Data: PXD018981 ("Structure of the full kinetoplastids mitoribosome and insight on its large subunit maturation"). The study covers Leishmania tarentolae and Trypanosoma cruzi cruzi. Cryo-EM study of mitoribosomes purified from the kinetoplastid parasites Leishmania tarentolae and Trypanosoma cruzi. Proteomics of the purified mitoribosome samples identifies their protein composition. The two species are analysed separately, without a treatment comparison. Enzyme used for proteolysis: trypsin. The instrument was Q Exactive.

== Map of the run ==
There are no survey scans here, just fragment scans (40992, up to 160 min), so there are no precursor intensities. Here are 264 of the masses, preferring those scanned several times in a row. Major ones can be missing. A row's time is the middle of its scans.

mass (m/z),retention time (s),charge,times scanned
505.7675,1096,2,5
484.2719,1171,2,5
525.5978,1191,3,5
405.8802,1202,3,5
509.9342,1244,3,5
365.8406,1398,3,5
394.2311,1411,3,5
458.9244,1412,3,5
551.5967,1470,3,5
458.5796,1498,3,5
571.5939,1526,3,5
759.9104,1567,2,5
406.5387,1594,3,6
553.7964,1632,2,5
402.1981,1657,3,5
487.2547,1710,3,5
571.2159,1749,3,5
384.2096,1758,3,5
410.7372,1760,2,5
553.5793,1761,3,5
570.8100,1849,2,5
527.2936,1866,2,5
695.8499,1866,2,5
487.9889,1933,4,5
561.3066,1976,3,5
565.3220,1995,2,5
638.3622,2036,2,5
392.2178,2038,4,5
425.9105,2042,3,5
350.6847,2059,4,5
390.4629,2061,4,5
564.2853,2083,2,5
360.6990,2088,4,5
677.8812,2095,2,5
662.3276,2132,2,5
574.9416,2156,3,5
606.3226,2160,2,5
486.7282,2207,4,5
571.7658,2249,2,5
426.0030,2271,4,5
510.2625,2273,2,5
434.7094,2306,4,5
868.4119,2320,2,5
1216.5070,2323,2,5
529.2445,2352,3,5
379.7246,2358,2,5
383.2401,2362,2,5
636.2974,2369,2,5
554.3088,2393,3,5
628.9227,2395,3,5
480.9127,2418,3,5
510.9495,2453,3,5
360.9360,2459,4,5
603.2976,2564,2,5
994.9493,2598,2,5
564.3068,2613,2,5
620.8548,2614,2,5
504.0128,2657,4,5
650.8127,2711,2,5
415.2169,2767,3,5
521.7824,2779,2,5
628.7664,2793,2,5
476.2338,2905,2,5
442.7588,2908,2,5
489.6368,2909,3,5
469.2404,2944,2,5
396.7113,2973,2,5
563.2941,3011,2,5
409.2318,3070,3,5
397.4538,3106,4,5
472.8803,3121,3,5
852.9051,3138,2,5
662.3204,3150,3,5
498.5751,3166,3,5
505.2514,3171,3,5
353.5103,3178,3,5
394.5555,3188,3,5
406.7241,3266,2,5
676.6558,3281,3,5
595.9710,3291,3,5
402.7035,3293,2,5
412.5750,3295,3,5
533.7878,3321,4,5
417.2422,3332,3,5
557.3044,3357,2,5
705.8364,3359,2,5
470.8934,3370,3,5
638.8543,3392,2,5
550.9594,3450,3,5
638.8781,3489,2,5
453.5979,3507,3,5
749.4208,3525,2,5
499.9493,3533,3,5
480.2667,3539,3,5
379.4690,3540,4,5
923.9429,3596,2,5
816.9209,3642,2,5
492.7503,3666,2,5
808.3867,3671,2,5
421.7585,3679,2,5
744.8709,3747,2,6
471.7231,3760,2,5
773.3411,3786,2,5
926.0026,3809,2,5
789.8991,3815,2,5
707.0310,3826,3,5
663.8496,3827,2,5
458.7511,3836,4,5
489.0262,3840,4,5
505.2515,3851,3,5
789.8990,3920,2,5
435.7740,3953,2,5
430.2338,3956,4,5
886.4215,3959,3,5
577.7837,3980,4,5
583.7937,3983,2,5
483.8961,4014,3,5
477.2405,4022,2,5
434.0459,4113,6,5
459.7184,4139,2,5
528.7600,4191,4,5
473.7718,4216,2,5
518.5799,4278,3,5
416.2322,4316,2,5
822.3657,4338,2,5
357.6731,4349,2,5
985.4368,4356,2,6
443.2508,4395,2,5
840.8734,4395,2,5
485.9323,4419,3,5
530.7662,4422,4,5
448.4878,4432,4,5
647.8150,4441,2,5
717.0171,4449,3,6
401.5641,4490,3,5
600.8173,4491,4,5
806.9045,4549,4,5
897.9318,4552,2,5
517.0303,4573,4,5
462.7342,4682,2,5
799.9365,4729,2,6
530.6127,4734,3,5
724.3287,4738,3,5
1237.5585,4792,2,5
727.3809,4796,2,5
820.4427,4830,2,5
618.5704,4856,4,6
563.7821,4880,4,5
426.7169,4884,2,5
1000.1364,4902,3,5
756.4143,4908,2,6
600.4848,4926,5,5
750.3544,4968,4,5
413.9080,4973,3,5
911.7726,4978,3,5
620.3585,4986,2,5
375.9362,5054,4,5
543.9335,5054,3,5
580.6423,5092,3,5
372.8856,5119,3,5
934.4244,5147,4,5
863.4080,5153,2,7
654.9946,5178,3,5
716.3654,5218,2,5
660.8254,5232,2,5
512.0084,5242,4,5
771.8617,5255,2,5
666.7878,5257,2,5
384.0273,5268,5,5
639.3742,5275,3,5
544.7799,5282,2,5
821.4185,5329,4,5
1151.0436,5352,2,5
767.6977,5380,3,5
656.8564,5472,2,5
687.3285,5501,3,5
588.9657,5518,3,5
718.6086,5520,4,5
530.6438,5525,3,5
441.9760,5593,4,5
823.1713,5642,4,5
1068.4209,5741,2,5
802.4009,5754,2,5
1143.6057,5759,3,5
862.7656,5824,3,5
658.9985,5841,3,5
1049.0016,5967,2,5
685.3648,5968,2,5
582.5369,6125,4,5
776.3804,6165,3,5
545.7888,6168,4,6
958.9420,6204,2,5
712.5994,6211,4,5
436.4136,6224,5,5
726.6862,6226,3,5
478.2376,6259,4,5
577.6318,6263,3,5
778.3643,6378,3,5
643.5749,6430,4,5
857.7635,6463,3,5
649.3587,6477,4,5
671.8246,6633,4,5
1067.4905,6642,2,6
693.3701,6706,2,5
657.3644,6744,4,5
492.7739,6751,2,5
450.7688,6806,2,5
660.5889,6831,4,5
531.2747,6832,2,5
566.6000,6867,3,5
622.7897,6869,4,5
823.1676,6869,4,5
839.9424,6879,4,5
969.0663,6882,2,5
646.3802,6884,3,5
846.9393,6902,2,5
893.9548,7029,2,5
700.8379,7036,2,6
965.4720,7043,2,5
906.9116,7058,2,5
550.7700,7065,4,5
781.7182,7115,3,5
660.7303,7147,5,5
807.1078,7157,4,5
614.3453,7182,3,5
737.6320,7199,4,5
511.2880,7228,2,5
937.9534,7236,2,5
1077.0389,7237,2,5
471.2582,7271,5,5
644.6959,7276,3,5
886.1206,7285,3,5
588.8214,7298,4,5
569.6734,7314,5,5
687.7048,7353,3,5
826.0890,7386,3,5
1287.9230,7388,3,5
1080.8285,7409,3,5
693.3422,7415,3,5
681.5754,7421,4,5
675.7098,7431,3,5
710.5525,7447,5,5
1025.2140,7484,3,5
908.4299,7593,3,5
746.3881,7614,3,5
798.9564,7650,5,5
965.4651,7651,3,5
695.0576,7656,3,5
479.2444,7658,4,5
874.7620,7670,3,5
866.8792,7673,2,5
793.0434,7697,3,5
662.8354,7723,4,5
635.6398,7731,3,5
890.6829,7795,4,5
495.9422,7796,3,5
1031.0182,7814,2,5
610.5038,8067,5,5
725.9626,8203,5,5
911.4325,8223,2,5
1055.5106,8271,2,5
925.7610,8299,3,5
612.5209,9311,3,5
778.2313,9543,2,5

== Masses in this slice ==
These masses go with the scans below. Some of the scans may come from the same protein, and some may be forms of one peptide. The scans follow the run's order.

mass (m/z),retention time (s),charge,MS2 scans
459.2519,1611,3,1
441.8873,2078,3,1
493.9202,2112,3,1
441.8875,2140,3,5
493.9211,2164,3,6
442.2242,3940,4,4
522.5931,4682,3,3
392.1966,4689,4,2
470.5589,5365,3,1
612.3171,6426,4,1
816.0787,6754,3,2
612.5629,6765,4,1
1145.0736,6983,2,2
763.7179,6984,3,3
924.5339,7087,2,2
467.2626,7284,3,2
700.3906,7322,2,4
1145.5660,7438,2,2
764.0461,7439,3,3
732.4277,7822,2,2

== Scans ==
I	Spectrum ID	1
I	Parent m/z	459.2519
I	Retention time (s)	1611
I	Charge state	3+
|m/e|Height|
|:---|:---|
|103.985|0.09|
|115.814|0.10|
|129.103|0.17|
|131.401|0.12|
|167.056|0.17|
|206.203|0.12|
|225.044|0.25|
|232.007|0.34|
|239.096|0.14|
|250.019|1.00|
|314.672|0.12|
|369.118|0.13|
Hits:
1) KKTDVTSPPTSSK: 25%
2) something unlisted: 75%
Peaks accounted for: b2^2 at 129.10

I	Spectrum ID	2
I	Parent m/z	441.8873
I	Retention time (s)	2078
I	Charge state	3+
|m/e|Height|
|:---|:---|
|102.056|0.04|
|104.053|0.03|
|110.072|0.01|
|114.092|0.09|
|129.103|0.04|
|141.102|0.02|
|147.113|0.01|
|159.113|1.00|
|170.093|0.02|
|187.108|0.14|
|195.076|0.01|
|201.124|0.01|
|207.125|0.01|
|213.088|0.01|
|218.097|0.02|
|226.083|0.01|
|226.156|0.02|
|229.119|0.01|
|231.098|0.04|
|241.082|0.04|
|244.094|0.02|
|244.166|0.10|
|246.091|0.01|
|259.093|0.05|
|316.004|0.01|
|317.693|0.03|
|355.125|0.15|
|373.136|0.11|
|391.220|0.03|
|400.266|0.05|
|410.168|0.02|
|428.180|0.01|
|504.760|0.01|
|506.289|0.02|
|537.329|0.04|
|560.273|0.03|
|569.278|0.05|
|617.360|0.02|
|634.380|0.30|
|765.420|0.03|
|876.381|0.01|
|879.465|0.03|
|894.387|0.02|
Hits:
1) SVEENMPHRPK: 99%
Peaks accounted for: a2 at 159.11, y5 at 634.38, EEN-H2O internal at 355.13, b2 at 187.11, EEN internal at 373.14, y2 at 244.17, y3 at 400.27, EE internal at 259.09, y9^2 at 569.28, EE-H2O internal at 241.08, E immonium at 102.06, EE-CO internal at 231.10, y1-H2O at 129.10, y4 at 537.33, M immonium at 104.05, y7 at 879.47, y6 at 765.42, y5^2 at 317.69, y9-H2O^2 at 560.27, PHR internal at 391.22, EN internal at 244.09, NM-CO internal at 218.10, y2-H2O at 226.16, y1 at 147.11, NM internal at 246.09, VE internal at 229.12, H immonium at 110.07, y8^2 at 504.76, VE-CO internal at 201.12, EN-H2O internal at 226.08

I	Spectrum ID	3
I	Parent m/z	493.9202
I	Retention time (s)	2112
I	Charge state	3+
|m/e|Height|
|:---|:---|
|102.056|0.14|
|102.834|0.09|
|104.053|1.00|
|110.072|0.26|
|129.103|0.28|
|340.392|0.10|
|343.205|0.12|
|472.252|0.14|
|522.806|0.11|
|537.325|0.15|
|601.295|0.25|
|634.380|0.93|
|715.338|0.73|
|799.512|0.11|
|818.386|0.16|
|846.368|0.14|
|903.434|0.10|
Against scan 2, this peptide measures about 156.10 Da heavier. Recurring here: scan 2's y4 and y5. Moved by the same mass: scan 2's b2 to 343.21 (b3 here).
Hits:
1) RSVEENMPHRPK: 99%
Peaks accounted for: M immonium at 104.05, y5 at 634.38, b6 at 715.34, y1-H2O at 129.10, H immonium at 110.07, b5 at 601.30, a7 at 818.39, y4 at 537.33, b4 at 472.25, E immonium at 102.06, b7 at 846.37, b3 at 343.21

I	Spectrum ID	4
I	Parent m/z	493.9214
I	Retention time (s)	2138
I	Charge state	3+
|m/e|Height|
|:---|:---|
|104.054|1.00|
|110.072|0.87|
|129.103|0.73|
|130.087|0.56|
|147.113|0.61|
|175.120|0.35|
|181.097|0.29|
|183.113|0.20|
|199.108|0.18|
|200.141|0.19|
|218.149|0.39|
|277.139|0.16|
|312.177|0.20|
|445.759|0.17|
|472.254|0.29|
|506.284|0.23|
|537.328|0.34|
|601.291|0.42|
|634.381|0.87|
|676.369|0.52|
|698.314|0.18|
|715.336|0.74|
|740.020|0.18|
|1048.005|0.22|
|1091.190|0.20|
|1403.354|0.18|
The same precursor as scan 3 and at about the same time. The peaks in common include that scan's b4, b5, b6, y4 and y5.
Hits:
1) RSVEENMPHRPK: 99%
Peaks accounted for: M immonium at 104.05, H immonium at 110.07, y5 at 634.38, b6 at 715.34, y1-H2O at 129.10, y1 at 147.11, y1-NH3 at 130.09, b5 at 601.29, y4 at 537.33, b4 at 472.25, b6-NH3 at 698.31

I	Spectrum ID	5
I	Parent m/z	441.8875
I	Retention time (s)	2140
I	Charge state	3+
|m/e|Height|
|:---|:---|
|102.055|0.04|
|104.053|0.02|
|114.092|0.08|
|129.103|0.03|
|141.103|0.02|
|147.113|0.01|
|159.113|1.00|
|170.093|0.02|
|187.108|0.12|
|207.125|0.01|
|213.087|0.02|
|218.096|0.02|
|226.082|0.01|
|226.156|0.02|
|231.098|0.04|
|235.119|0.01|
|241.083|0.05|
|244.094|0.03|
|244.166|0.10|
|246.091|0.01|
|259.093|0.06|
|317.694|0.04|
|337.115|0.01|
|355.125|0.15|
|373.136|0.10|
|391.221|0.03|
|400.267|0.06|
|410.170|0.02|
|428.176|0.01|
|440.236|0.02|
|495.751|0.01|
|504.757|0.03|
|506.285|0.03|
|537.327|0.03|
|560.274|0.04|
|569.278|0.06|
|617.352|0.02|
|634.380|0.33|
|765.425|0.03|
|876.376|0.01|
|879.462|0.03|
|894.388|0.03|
Same precursor as scan 2. Recurring here: scan 2's y3, y4, y5, y5^2, y6, y7, y8^2 and y9^2.
Hits:
1) SVEENMPHRPK: 99%
Peaks accounted for: a2 at 159.11, y5 at 634.38, EEN-H2O internal at 355.13, b2 at 187.11, EEN internal at 373.14, y2 at 244.17, y3 at 400.27, EE internal at 259.09, y9^2 at 569.28, EE-H2O internal at 241.08, y9-H2O^2 at 560.27, EE-CO internal at 231.10, y5^2 at 317.69, E immonium at 102.06, PHR internal at 391.22, y4 at 537.33, y6 at 765.43, y7 at 879.46, y1-H2O at 129.10, EN internal at 244.09, y8^2 at 504.76, NM-CO internal at 218.10, M immonium at 104.05, y2-H2O at 226.16, y5-NH3 at 617.35, y7^2 at 440.24, PH internal at 235.12, PH-CO internal at 207.13, y8-H2O^2 at 495.75, y1 at 147.11, EN-H2O internal at 226.08, NM internal at 246.09

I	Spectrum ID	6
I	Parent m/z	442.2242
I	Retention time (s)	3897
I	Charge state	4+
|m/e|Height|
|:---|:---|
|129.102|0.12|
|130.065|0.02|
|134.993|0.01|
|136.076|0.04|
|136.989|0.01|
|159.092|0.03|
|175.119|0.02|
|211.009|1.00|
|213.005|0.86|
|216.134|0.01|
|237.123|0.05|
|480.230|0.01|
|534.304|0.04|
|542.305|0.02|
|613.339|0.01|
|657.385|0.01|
Hits:
1) SKTYSWAHRDPVYR: 90%
Peaks accounted for: y4 at 534.30, Y immonium at 136.08, b3^2 at 159.09, y1 at 175.12, b2 at 216.13

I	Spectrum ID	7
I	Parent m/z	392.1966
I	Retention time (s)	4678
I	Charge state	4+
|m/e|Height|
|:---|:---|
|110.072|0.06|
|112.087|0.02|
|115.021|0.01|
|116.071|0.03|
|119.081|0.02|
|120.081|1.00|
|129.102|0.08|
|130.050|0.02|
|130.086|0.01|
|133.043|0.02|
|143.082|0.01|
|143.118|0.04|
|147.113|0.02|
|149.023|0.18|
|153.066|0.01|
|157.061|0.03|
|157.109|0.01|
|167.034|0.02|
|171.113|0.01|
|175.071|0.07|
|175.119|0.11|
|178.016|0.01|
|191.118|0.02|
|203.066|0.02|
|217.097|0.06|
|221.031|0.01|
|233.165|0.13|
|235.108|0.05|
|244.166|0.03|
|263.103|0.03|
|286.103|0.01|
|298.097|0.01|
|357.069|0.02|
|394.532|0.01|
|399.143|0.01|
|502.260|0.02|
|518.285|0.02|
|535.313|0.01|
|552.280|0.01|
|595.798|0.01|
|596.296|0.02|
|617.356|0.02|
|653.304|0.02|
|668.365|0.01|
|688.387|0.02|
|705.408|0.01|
Hits:
1) LFDSTC(cam)HAVFGRR: 99%
Peaks accounted for: F immonium at 120.08, a2 at 233.17, y1 at 175.12, DS-CO internal at 175.07, H immonium at 110.07, FD-CO internal at 235.11, AV-CO internal at 143.12, FD internal at 263.10, y11^2 at 653.30, C(cam) immonium at 133.04, R-NH3 immonium at 112.09, y5-NH3 at 617.36, DS internal at 203.07, y4-NH3 at 518.29, y6-NH3 at 688.39, y10^2 M+1 at 596.30, C(cam)H internal at 298.10, y10^2 at 595.80, y1-H2O at 157.11, AV internal at 171.11, y9^2 at 552.28, y4 at 535.31, y6 at 705.41, y3^3 at 130.09, TC(cam)H internal at 399.14

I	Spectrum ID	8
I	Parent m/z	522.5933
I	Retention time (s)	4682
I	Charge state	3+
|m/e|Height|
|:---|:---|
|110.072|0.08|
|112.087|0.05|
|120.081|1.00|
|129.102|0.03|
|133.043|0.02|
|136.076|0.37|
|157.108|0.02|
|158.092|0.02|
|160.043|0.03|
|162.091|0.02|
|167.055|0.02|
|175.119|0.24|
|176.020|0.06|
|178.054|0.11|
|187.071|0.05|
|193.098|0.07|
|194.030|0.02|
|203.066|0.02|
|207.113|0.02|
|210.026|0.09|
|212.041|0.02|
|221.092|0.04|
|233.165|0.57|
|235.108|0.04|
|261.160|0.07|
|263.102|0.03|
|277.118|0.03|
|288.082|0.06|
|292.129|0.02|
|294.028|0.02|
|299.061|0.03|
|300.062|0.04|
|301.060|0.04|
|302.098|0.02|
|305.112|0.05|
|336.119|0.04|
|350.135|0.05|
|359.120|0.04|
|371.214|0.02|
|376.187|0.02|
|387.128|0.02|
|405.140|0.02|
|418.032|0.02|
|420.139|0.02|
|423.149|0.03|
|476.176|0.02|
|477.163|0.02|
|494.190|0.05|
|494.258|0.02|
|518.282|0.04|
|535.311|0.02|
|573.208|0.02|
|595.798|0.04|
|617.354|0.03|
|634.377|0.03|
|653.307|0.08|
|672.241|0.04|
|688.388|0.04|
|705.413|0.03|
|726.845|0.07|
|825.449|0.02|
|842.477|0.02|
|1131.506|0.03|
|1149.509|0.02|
Same neutral mass as scan 7, in a different charge state and at about the same time. The peaks in common include scan 7's y1, y4, y6, y10^2 and y11^2.
Hits:
1) LFDSTC(cam)HAVFGRR: 99%
Peaks accounted for: F immonium at 120.08, a2 at 233.17, y1 at 175.12, y11^2 at 653.31, H immonium at 110.07, y12^2 at 726.85, b2 at 261.16, R-NH3 immonium at 112.09, FDS internal at 350.14, FD-CO internal at 235.11, y6-NH3 at 688.39, y4-NH3 at 518.28, y10^2 at 595.80, y6 at 705.41, FD internal at 263.10, y5-NH3 at 617.35, y5 at 634.38, y7-NH3 at 825.45, y4 at 535.31, C(cam) immonium at 133.04, y3-NH3 at 371.21, y1-H2O at 157.11, y7 at 842.48, DS internal at 203.07, y1-NH3 at 158.09, b3 at 376.19

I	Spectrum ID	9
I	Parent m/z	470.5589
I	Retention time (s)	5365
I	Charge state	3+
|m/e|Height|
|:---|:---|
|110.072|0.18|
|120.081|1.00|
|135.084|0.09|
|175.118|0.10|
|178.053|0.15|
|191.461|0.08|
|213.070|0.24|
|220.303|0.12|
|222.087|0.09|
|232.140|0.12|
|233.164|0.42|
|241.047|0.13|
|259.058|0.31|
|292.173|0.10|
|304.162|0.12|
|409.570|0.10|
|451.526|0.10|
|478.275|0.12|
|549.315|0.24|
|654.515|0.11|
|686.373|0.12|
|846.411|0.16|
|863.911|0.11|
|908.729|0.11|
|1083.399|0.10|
Compared with scan 8, the neutral mass is about 156.10 Da lighter. Shared peaks include that scan's y1. Shifted by that mass: scan 8's y5 to 478.28 (y4 here), y6 to 549.32 (y5 here), y7 to 686.37 (y6 here).
Hits:
1) LFDSTC(cam)HAVFGR: 99%
Peaks accounted for: F immonium at 120.08, a2 at 233.16, y5 at 549.32, H immonium at 110.07, y7 at 846.41, y2 at 232.14, y6 at 686.37, y4 at 478.28, VFG internal at 304.16, y1 at 175.12

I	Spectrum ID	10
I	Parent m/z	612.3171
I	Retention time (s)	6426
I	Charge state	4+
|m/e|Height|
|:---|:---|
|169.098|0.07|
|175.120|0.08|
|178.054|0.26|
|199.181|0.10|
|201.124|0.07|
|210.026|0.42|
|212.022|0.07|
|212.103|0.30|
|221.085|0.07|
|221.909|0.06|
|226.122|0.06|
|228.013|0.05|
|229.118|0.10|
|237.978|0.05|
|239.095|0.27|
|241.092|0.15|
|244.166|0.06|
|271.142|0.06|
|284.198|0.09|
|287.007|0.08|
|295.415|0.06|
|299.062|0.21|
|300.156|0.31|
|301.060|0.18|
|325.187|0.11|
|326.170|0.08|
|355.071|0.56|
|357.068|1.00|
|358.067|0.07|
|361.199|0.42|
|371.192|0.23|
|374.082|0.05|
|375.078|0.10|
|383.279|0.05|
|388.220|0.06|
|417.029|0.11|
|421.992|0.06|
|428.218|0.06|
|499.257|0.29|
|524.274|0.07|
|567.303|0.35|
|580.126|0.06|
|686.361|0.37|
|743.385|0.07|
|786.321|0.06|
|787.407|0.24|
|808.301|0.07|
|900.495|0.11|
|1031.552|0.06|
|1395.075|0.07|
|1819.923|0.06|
Hits:
1) RVSSHPAGGGNGGSPNLLTPLDWR at M+1: 90%
Peaks accounted for: y2 at 361.20, y5 at 686.36, b5 at 567.30, y6 at 787.41, y7 at 900.50, y1 at 175.12

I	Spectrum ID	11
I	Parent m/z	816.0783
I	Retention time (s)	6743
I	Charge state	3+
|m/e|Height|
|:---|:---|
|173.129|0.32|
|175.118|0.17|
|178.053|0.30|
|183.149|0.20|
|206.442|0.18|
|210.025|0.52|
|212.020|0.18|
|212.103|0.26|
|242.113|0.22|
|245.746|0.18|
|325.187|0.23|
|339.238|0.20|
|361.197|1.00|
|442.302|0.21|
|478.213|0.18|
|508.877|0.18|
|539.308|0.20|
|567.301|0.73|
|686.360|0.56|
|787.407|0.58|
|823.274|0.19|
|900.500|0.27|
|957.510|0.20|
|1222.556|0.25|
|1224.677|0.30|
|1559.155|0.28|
Hits:
1) RVSSHPAGGGN(deam)GGSPNLLTPLDWR: 90%
Peaks accounted for: y2 at 361.20, b5 at 567.30, y6 at 787.41, y5 at 686.36, y10 at 1224.68, y7 at 900.50, PN internal at 212.10, b14 at 1222.56, PNL internal at 325.19, GSP internal at 242.11, a5 at 539.31, y1 at 175.12

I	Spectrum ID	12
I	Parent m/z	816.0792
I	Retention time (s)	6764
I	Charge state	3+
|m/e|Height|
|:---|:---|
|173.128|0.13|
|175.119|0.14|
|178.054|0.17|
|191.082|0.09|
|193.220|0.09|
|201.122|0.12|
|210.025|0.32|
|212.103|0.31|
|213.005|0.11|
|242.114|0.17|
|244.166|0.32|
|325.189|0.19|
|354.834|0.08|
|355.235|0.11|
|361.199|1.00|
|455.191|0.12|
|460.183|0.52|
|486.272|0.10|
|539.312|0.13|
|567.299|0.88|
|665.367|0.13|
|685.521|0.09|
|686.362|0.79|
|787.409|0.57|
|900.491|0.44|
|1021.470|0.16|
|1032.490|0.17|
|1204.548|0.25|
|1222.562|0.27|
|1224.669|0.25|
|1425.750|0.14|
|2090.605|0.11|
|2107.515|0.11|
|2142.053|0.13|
The same precursor as scan 11 and at about the same time. The peaks in common include scan 11's b5, b14, y1, y2, y5, y6, y7 and y10.
Hits:
1) RVSSHPAGGGN(deam)GGSPNLLTPLDWR: 90%
Peaks accounted for: y2 at 361.20, b5 at 567.30, y5 at 686.36, y6 at 787.41, y7 at 900.49, PN internal at 212.10, b14 at 1222.56, b14-H2O at 1204.55, y10 at 1224.67, PNL internal at 325.19, GSP internal at 242.11, b11 at 1021.47, y1 at 175.12, y13 at 1425.75, PAGGGN(deam) internal at 455.19

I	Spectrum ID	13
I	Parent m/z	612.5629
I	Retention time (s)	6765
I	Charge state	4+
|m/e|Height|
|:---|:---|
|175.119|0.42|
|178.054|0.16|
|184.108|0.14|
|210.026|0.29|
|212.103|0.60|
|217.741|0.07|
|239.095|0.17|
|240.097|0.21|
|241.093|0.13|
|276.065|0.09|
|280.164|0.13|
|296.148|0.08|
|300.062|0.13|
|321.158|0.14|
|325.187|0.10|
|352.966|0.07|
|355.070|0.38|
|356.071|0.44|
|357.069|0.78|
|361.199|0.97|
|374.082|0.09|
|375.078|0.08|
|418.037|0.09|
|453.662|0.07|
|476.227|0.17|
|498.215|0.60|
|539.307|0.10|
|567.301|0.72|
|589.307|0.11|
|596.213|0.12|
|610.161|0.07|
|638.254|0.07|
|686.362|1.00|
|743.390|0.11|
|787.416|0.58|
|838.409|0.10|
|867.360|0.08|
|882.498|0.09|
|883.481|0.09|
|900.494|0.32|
Hits:
1) RVSSHPAGGGN(deam)GGSPNLLTPLDWR at M+1: 75%
2) RVSSHPAGGGNGGSPN(deam)LLTPLDWR at M+1: 15%
Peaks accounted for under the best match: y5 at 686.36, y2 at 361.20, b5 at 567.30, PN internal at 212.10, y6 at 787.42, y1 at 175.12, y7 at 900.49, y3 at 476.23, PN-CO internal at 184.11, y4 at 589.31, PNL internal at 325.19, a5 at 539.31

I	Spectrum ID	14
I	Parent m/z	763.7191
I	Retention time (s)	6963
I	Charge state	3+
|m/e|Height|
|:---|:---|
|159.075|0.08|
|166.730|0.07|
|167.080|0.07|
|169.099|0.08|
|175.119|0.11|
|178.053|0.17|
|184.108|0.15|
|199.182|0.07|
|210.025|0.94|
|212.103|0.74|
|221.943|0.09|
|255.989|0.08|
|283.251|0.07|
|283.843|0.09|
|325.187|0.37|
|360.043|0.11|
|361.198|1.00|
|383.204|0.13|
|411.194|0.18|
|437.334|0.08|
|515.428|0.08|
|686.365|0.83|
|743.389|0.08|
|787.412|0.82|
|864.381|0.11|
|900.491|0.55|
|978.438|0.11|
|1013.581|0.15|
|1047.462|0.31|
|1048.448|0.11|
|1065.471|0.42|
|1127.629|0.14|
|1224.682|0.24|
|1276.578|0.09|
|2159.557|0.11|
Against scan 11, the neutral mass is about 157.08 Da lighter. Shared peaks include scan 11's y1, y2, y5, y6, y7 and y10. Moved by the same mass: scan 11's b14 to 1065.47 (b13 here).
Hits:
1) VSSHPAGGGNGGSPNLLTPLDWR: 99%
Peaks accounted for: y2 at 361.20, y5 at 686.37, y6 at 787.41, PN internal at 212.10, y7 at 900.49, b13 at 1065.47, PNL internal at 325.19, b13-H2O at 1047.46, y10 at 1224.68, b4 at 411.19, PN-CO internal at 184.11, y8 at 1013.58, y9 at 1127.63, a4 at 383.20, b13-NH3 at 1048.45, y1 at 175.12, b12 at 978.44, b10 at 864.38, b15 at 1276.58, b2-H2O at 169.10

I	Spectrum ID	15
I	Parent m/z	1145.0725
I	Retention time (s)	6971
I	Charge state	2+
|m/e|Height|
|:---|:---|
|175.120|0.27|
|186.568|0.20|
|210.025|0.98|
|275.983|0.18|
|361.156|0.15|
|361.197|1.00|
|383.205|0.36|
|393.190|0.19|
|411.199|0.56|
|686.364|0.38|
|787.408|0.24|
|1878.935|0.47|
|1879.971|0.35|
Same neutral mass as scan 14, in a different charge state and at about the same time. The peaks in common include that scan's b4, y1, y2, y5 and y6.
Hits:
1) VSSHPAGGGNGGSPNLLTPLDWR: 60%
2) something unlisted: 40%
Peaks accounted for: y2 at 361.20, b4 at 411.20, y19 at 1878.94, y5 at 686.36, a4 at 383.21, y1 at 175.12, y6 at 787.41, b4-H2O at 393.19

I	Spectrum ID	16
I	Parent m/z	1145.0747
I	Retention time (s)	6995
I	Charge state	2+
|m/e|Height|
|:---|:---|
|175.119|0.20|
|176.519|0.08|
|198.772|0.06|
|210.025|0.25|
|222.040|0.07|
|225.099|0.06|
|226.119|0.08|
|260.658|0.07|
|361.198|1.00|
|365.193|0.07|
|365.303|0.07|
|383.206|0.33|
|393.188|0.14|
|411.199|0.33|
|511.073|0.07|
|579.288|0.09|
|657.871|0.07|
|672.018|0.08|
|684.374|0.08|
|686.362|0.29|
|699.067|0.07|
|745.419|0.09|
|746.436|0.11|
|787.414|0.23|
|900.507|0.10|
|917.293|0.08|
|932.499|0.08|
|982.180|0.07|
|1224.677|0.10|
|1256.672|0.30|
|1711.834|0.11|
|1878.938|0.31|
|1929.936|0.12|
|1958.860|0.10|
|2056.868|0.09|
Same neutral mass as scan 14, at another charge. The peaks in common include scan 14's b4, y1, y2, y5, y6, y7 and y10.
Hits:
1) VSSHPAGGGNGGSPNLLTPLDWR: 90%
Peaks accounted for: y2 at 361.20, b4 at 411.20, a4 at 383.21, y19 at 1878.94, y5 at 686.36, y6 at 787.41, y1 at 175.12, b4-H2O at 393.19, y10 at 1224.68, y7 at 900.51, b6 at 579.29, PAG internal at 226.12, SH internal at 225.10

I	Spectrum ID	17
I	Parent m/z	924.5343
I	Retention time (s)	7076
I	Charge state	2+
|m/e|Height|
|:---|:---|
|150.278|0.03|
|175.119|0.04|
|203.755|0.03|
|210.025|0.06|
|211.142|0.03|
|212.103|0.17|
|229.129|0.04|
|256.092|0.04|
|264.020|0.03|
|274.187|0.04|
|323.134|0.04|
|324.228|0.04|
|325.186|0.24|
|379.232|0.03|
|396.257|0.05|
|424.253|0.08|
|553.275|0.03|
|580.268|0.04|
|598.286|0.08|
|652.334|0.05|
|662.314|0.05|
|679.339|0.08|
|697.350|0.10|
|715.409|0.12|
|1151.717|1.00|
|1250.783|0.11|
Hits:
1) GSEPNLVPLLLPSKEVR: 90%
Peaks accounted for: y10 at 1151.72, PNL internal at 325.19, PN internal at 212.10, y6 at 715.41, y11 at 1250.78, b7 at 697.35, PNLV internal at 424.25, b6 at 598.29, b7-H2O at 679.34, y2 at 274.19, y1 at 175.12, b6-H2O at 580.27, b3-H2O at 256.09, PLL internal at 324.23, PL internal at 211.14

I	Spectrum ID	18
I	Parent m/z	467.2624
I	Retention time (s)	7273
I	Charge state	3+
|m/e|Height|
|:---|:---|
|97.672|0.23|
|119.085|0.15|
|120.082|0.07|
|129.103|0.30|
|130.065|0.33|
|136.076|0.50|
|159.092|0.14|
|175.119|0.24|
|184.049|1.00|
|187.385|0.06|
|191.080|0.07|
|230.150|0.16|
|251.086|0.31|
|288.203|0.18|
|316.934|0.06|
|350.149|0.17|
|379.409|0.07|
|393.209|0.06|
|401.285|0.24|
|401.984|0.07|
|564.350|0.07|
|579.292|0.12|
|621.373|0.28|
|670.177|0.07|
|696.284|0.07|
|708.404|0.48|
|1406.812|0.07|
Hits:
1) TKYWLSGYILR: 99%
Peaks accounted for: Y immonium at 136.08, y6 at 708.40, y5 at 621.37, y1 at 175.12, y3 at 401.29, y2 at 288.20, YW internal at 350.15, b2 at 230.15, W immonium at 159.09, b4 at 579.29, y4 at 564.35, b3 at 393.21

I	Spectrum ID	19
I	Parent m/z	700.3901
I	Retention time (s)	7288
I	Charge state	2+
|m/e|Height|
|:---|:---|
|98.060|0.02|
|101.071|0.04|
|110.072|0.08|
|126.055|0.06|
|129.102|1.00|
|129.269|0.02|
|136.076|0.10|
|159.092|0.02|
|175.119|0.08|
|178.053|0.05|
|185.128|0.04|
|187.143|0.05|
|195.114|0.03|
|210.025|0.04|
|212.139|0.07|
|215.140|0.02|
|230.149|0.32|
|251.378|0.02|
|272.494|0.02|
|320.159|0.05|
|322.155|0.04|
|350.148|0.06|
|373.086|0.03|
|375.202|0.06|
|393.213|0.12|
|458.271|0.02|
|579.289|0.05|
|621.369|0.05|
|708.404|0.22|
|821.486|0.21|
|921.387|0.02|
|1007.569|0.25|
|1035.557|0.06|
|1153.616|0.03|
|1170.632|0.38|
The same neutral mass as scan 18, in a different charge state and at about the same time. The peaks in common include that scan's b2, b3, b4, y1, y5 and y6.
Hits:
1) TKYWLSGYILR: 99%
Peaks accounted for: y9 at 1170.63, b2 at 230.15, y8 at 1007.57, y6 at 708.40, y7 at 821.49, b3 at 393.21, Y immonium at 136.08, y1 at 175.12, b2-H2O at 212.14, YW internal at 350.15, b3-H2O at 375.20, y5 at 621.37, b4 at 579.29, YW-CO internal at 322.16, W immonium at 159.09

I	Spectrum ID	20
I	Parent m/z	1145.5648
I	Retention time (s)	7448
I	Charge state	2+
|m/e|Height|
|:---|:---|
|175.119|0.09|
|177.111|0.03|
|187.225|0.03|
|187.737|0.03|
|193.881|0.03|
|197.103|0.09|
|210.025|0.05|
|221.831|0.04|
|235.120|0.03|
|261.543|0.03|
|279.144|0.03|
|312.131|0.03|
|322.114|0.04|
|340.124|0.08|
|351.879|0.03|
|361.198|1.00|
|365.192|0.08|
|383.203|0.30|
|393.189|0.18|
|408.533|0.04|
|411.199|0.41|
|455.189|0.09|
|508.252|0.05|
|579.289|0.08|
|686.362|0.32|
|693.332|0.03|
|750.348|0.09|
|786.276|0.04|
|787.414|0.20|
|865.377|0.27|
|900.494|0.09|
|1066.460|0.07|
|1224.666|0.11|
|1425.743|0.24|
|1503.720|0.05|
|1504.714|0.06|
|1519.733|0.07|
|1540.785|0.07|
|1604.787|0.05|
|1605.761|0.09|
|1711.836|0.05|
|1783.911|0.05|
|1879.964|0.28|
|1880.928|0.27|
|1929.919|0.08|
Against scan 14, the neutral mass is about 0.98 Da heavier. Shared peaks include scan 14's b4, y1, y2, y5, y6, y7 and y10. Shifted by that mass: that scan's b10 to 865.38, b13 to 1066.46.
Hits:
1) VSSHPAGGGN(deam)GGSPNLLTPLDWR: 99%
Peaks accounted for: y2 at 361.20, b4 at 411.20, y5 at 686.36, a4 at 383.20, y19 at 1879.96, b10 at 865.38, y13 at 1425.74, y6 at 787.41, b4-H2O at 393.19, y10 at 1224.67, y1 at 175.12, y7 at 900.49, PAGGGN(deam) internal at 455.19, b9 at 750.35, b21 at 1929.92, b6 at 579.29, y14 at 1540.79, b13 at 1066.46, b17 M+1 at 1504.71, b18 at 1604.79, y17 at 1711.84, b5 at 508.25, b17 at 1503.72, b8 at 693.33, HP internal at 235.12, SSH internal at 312.13

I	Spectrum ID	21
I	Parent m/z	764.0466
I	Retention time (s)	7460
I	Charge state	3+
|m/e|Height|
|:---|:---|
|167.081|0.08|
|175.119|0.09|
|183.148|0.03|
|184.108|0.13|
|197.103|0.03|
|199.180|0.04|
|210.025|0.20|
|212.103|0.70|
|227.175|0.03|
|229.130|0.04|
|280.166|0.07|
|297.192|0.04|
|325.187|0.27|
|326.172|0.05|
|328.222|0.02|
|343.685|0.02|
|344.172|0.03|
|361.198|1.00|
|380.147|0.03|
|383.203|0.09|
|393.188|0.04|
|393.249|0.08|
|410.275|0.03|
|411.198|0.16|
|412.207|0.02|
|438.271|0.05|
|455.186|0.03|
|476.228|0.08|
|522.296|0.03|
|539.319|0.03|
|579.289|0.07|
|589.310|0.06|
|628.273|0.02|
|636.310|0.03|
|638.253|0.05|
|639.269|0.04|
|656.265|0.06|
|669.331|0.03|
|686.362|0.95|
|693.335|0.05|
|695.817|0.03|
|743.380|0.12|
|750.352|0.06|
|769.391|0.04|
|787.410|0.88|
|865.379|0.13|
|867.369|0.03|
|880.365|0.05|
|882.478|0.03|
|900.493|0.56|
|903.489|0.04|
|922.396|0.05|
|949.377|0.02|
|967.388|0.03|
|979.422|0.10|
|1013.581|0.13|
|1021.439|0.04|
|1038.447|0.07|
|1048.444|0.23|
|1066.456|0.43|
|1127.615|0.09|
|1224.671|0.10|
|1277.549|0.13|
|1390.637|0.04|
The same neutral mass as scan 20, at another charge and at about the same time. Shared peaks include scan 20's b10, b13, y1, y2, y5, y6, y7 and y10.
Hits:
1) VSSHPAGGGN(deam)GGSPNLLTPLDWR: 99%
Peaks accounted for: y2 at 361.20, y5 at 686.36, y6 at 787.41, PN internal at 212.10, y7 at 900.49, b13 at 1066.46, PNL internal at 325.19, b13-H2O at 1048.44, b4 at 411.20, b15 at 1277.55, y8 at 1013.58, PN-CO internal at 184.11, b10 at 865.38, y10 at 1224.67, b12 at 979.42, y1 at 175.12, a4 at 383.20, y9 at 1127.62, y3 at 476.23, b6 at 579.29, b9 at 750.35, y4 at 589.31, PLD internal at 326.17, PNLL internal at 438.27, b11 at 922.40, b8 at 693.34, b16 at 1390.64, b4-H2O at 393.19, LL-CO internal at 199.18, b7 at 636.31, PAGGGN(deam) internal at 455.19, PNLLT internal at 539.32, y2-NH3 at 344.17, b16^2 at 695.82, y7-H2O at 882.48, y5-NH3 at 669.33, LL internal at 227.18, y5^2 at 343.69, LLT internal at 328.22

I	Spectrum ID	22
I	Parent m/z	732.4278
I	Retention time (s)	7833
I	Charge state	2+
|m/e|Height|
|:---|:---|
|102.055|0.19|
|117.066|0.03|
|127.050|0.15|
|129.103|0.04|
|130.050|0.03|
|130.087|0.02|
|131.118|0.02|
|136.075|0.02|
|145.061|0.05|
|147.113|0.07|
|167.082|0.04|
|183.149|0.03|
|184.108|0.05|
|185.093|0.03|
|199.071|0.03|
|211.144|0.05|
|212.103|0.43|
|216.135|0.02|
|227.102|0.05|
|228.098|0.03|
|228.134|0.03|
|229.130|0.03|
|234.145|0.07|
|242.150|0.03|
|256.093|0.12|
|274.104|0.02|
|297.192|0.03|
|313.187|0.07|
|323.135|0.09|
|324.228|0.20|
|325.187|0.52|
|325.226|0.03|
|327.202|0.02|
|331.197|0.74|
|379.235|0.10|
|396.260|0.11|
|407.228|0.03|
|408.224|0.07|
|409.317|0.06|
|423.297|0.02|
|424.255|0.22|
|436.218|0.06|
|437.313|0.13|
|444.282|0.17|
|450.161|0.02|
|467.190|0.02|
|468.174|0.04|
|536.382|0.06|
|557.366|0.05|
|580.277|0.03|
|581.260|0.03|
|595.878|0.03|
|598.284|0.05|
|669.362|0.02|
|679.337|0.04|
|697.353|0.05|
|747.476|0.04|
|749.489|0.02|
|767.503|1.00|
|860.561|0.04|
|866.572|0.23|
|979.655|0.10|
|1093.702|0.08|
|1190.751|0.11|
Relative to scan 17, the neutral mass is about 384.21 Da lighter. Recurring here: scan 17's b6 and b7. Moved by the same mass: scan 17's y6 to 331.20 (y3 here), y10 to 767.50 (y7 here), y11 to 866.57 (y8 here).
Hits:
1) GSEPNLVPLLLPSK: 99%
Peaks accounted for: y7 at 767.50, y3 at 331.20, PNL internal at 325.19, PN internal at 212.10, y8 at 866.57, PNLV internal at 424.26, PLL internal at 324.23, E immonium at 102.06, y4 at 444.28, b2-H2O at 127.05, PLLL internal at 437.31, b3-H2O at 256.09, y11 at 1190.75, y9 at 979.66, y10 at 1093.70, y3-H2O at 313.19, y2 at 234.15, y1 at 147.11, b7 at 697.35, PL internal at 211.14, y5 at 557.37, b2 at 145.06, b6 at 598.28, EP internal at 227.10, PN-CO internal at 184.11, y1-H2O at 129.10, PS-H2O internal at 167.08, b5-NH3 at 468.17, b7-H2O at 679.34, PL-CO internal at 183.15, a2 at 117.07, y11^2 at 595.88, NL internal at 228.13, PS internal at 185.09, b6-H2O at 580.28, b6-NH3 at 581.26, y7-H2O at 749.49, y2-H2O at 216.14, b3 at 274.10, y1-NH3 at 130.09, NLV internal at 327.20, LVPL internal at 423.30, b5-H2O at 467.19

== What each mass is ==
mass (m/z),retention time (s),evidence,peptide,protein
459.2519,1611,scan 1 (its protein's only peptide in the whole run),KKTDVTSPPTSSK (only a guess),"PD-(D/E)XK endonuclease-like domain-containing protein (A0A2V2VS32), if the peptide is right (rests on one peptide)"
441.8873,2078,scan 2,SVEENMPHRPK,"Ribosomal protein L2, putative (A0A640KEJ0)"
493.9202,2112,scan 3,RSVEENMPHRPK,"Ribosomal protein L2, putative (A0A640KEJ0)"
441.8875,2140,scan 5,SVEENMPHRPK,"Ribosomal protein L2, putative (A0A640KEJ0)"
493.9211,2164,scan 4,RSVEENMPHRPK,"Ribosomal protein L2, putative (A0A640KEJ0)"
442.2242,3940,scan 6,SKTYSWAHRDPVYR,"Ribosomal protein L2, putative (A0A640KEJ0)"
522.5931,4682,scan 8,LFDSTC(cam)HAVFGRR,"Ribosomal protein L2, putative (A0A640KEJ0)"
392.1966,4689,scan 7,LFDSTC(cam)HAVFGRR,"Ribosomal protein L2, putative (A0A640KEJ0)"
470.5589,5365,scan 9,LFDSTC(cam)HAVFGR,"Ribosomal protein L2, putative (A0A640KEJ0)"
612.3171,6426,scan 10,RVSSHPAGGGNGGSPNLLTPLDWR at M+1,"Ribosomal protein L2, putative (A0A640KEJ0)"
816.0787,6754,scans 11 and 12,RVSSHPAGGGN(deam)GGSPNLLTPLDWR,"Ribosomal protein L2, putative (A0A640KEJ0)"
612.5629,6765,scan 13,RVSSHPAGGGN(deam)GGSPNLLTPLDWR at M+1 (uncertain),"Ribosomal protein L2, putative (A0A640KEJ0)"
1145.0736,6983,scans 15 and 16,VSSHPAGGGNGGSPNLLTPLDWR,"Ribosomal protein L2, putative (A0A640KEJ0)"
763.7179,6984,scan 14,VSSHPAGGGNGGSPNLLTPLDWR,"Ribosomal protein L2, putative (A0A640KEJ0)"
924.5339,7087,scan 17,GSEPNLVPLLLPSKEVR,"Ribosomal protein L2, putative (A0A640KEJ0)"
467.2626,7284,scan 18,TKYWLSGYILR,"Ribosomal protein L2, putative (A0A640KEJ0)"
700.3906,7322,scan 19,TKYWLSGYILR,"Ribosomal protein L2, putative (A0A640KEJ0)"
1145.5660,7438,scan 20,VSSHPAGGGN(deam)GGSPNLLTPLDWR,"Ribosomal protein L2, putative (A0A640KEJ0)"
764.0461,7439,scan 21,VSSHPAGGGN(deam)GGSPNLLTPLDWR,"Ribosomal protein L2, putative (A0A640KEJ0)"
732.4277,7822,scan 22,GSEPNLVPLLLPSK,"Ribosomal protein L2, putative (A0A640KEJ0)"

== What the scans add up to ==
- Scans 2, 3, 4, 5, 6, 7, 8, 9, 10, 11, 12, 13, 14, 16, 17, 18, 19, 20, 21 and 22: 10 peptides of Ribosomal protein L2, putative (LtaPh_0802700, A0A640KEJ0). These scans cover residues 296-325, 339-350, 357-380, 389-399 and 414-427 of its 427 residues. Scan 15 may belong here too.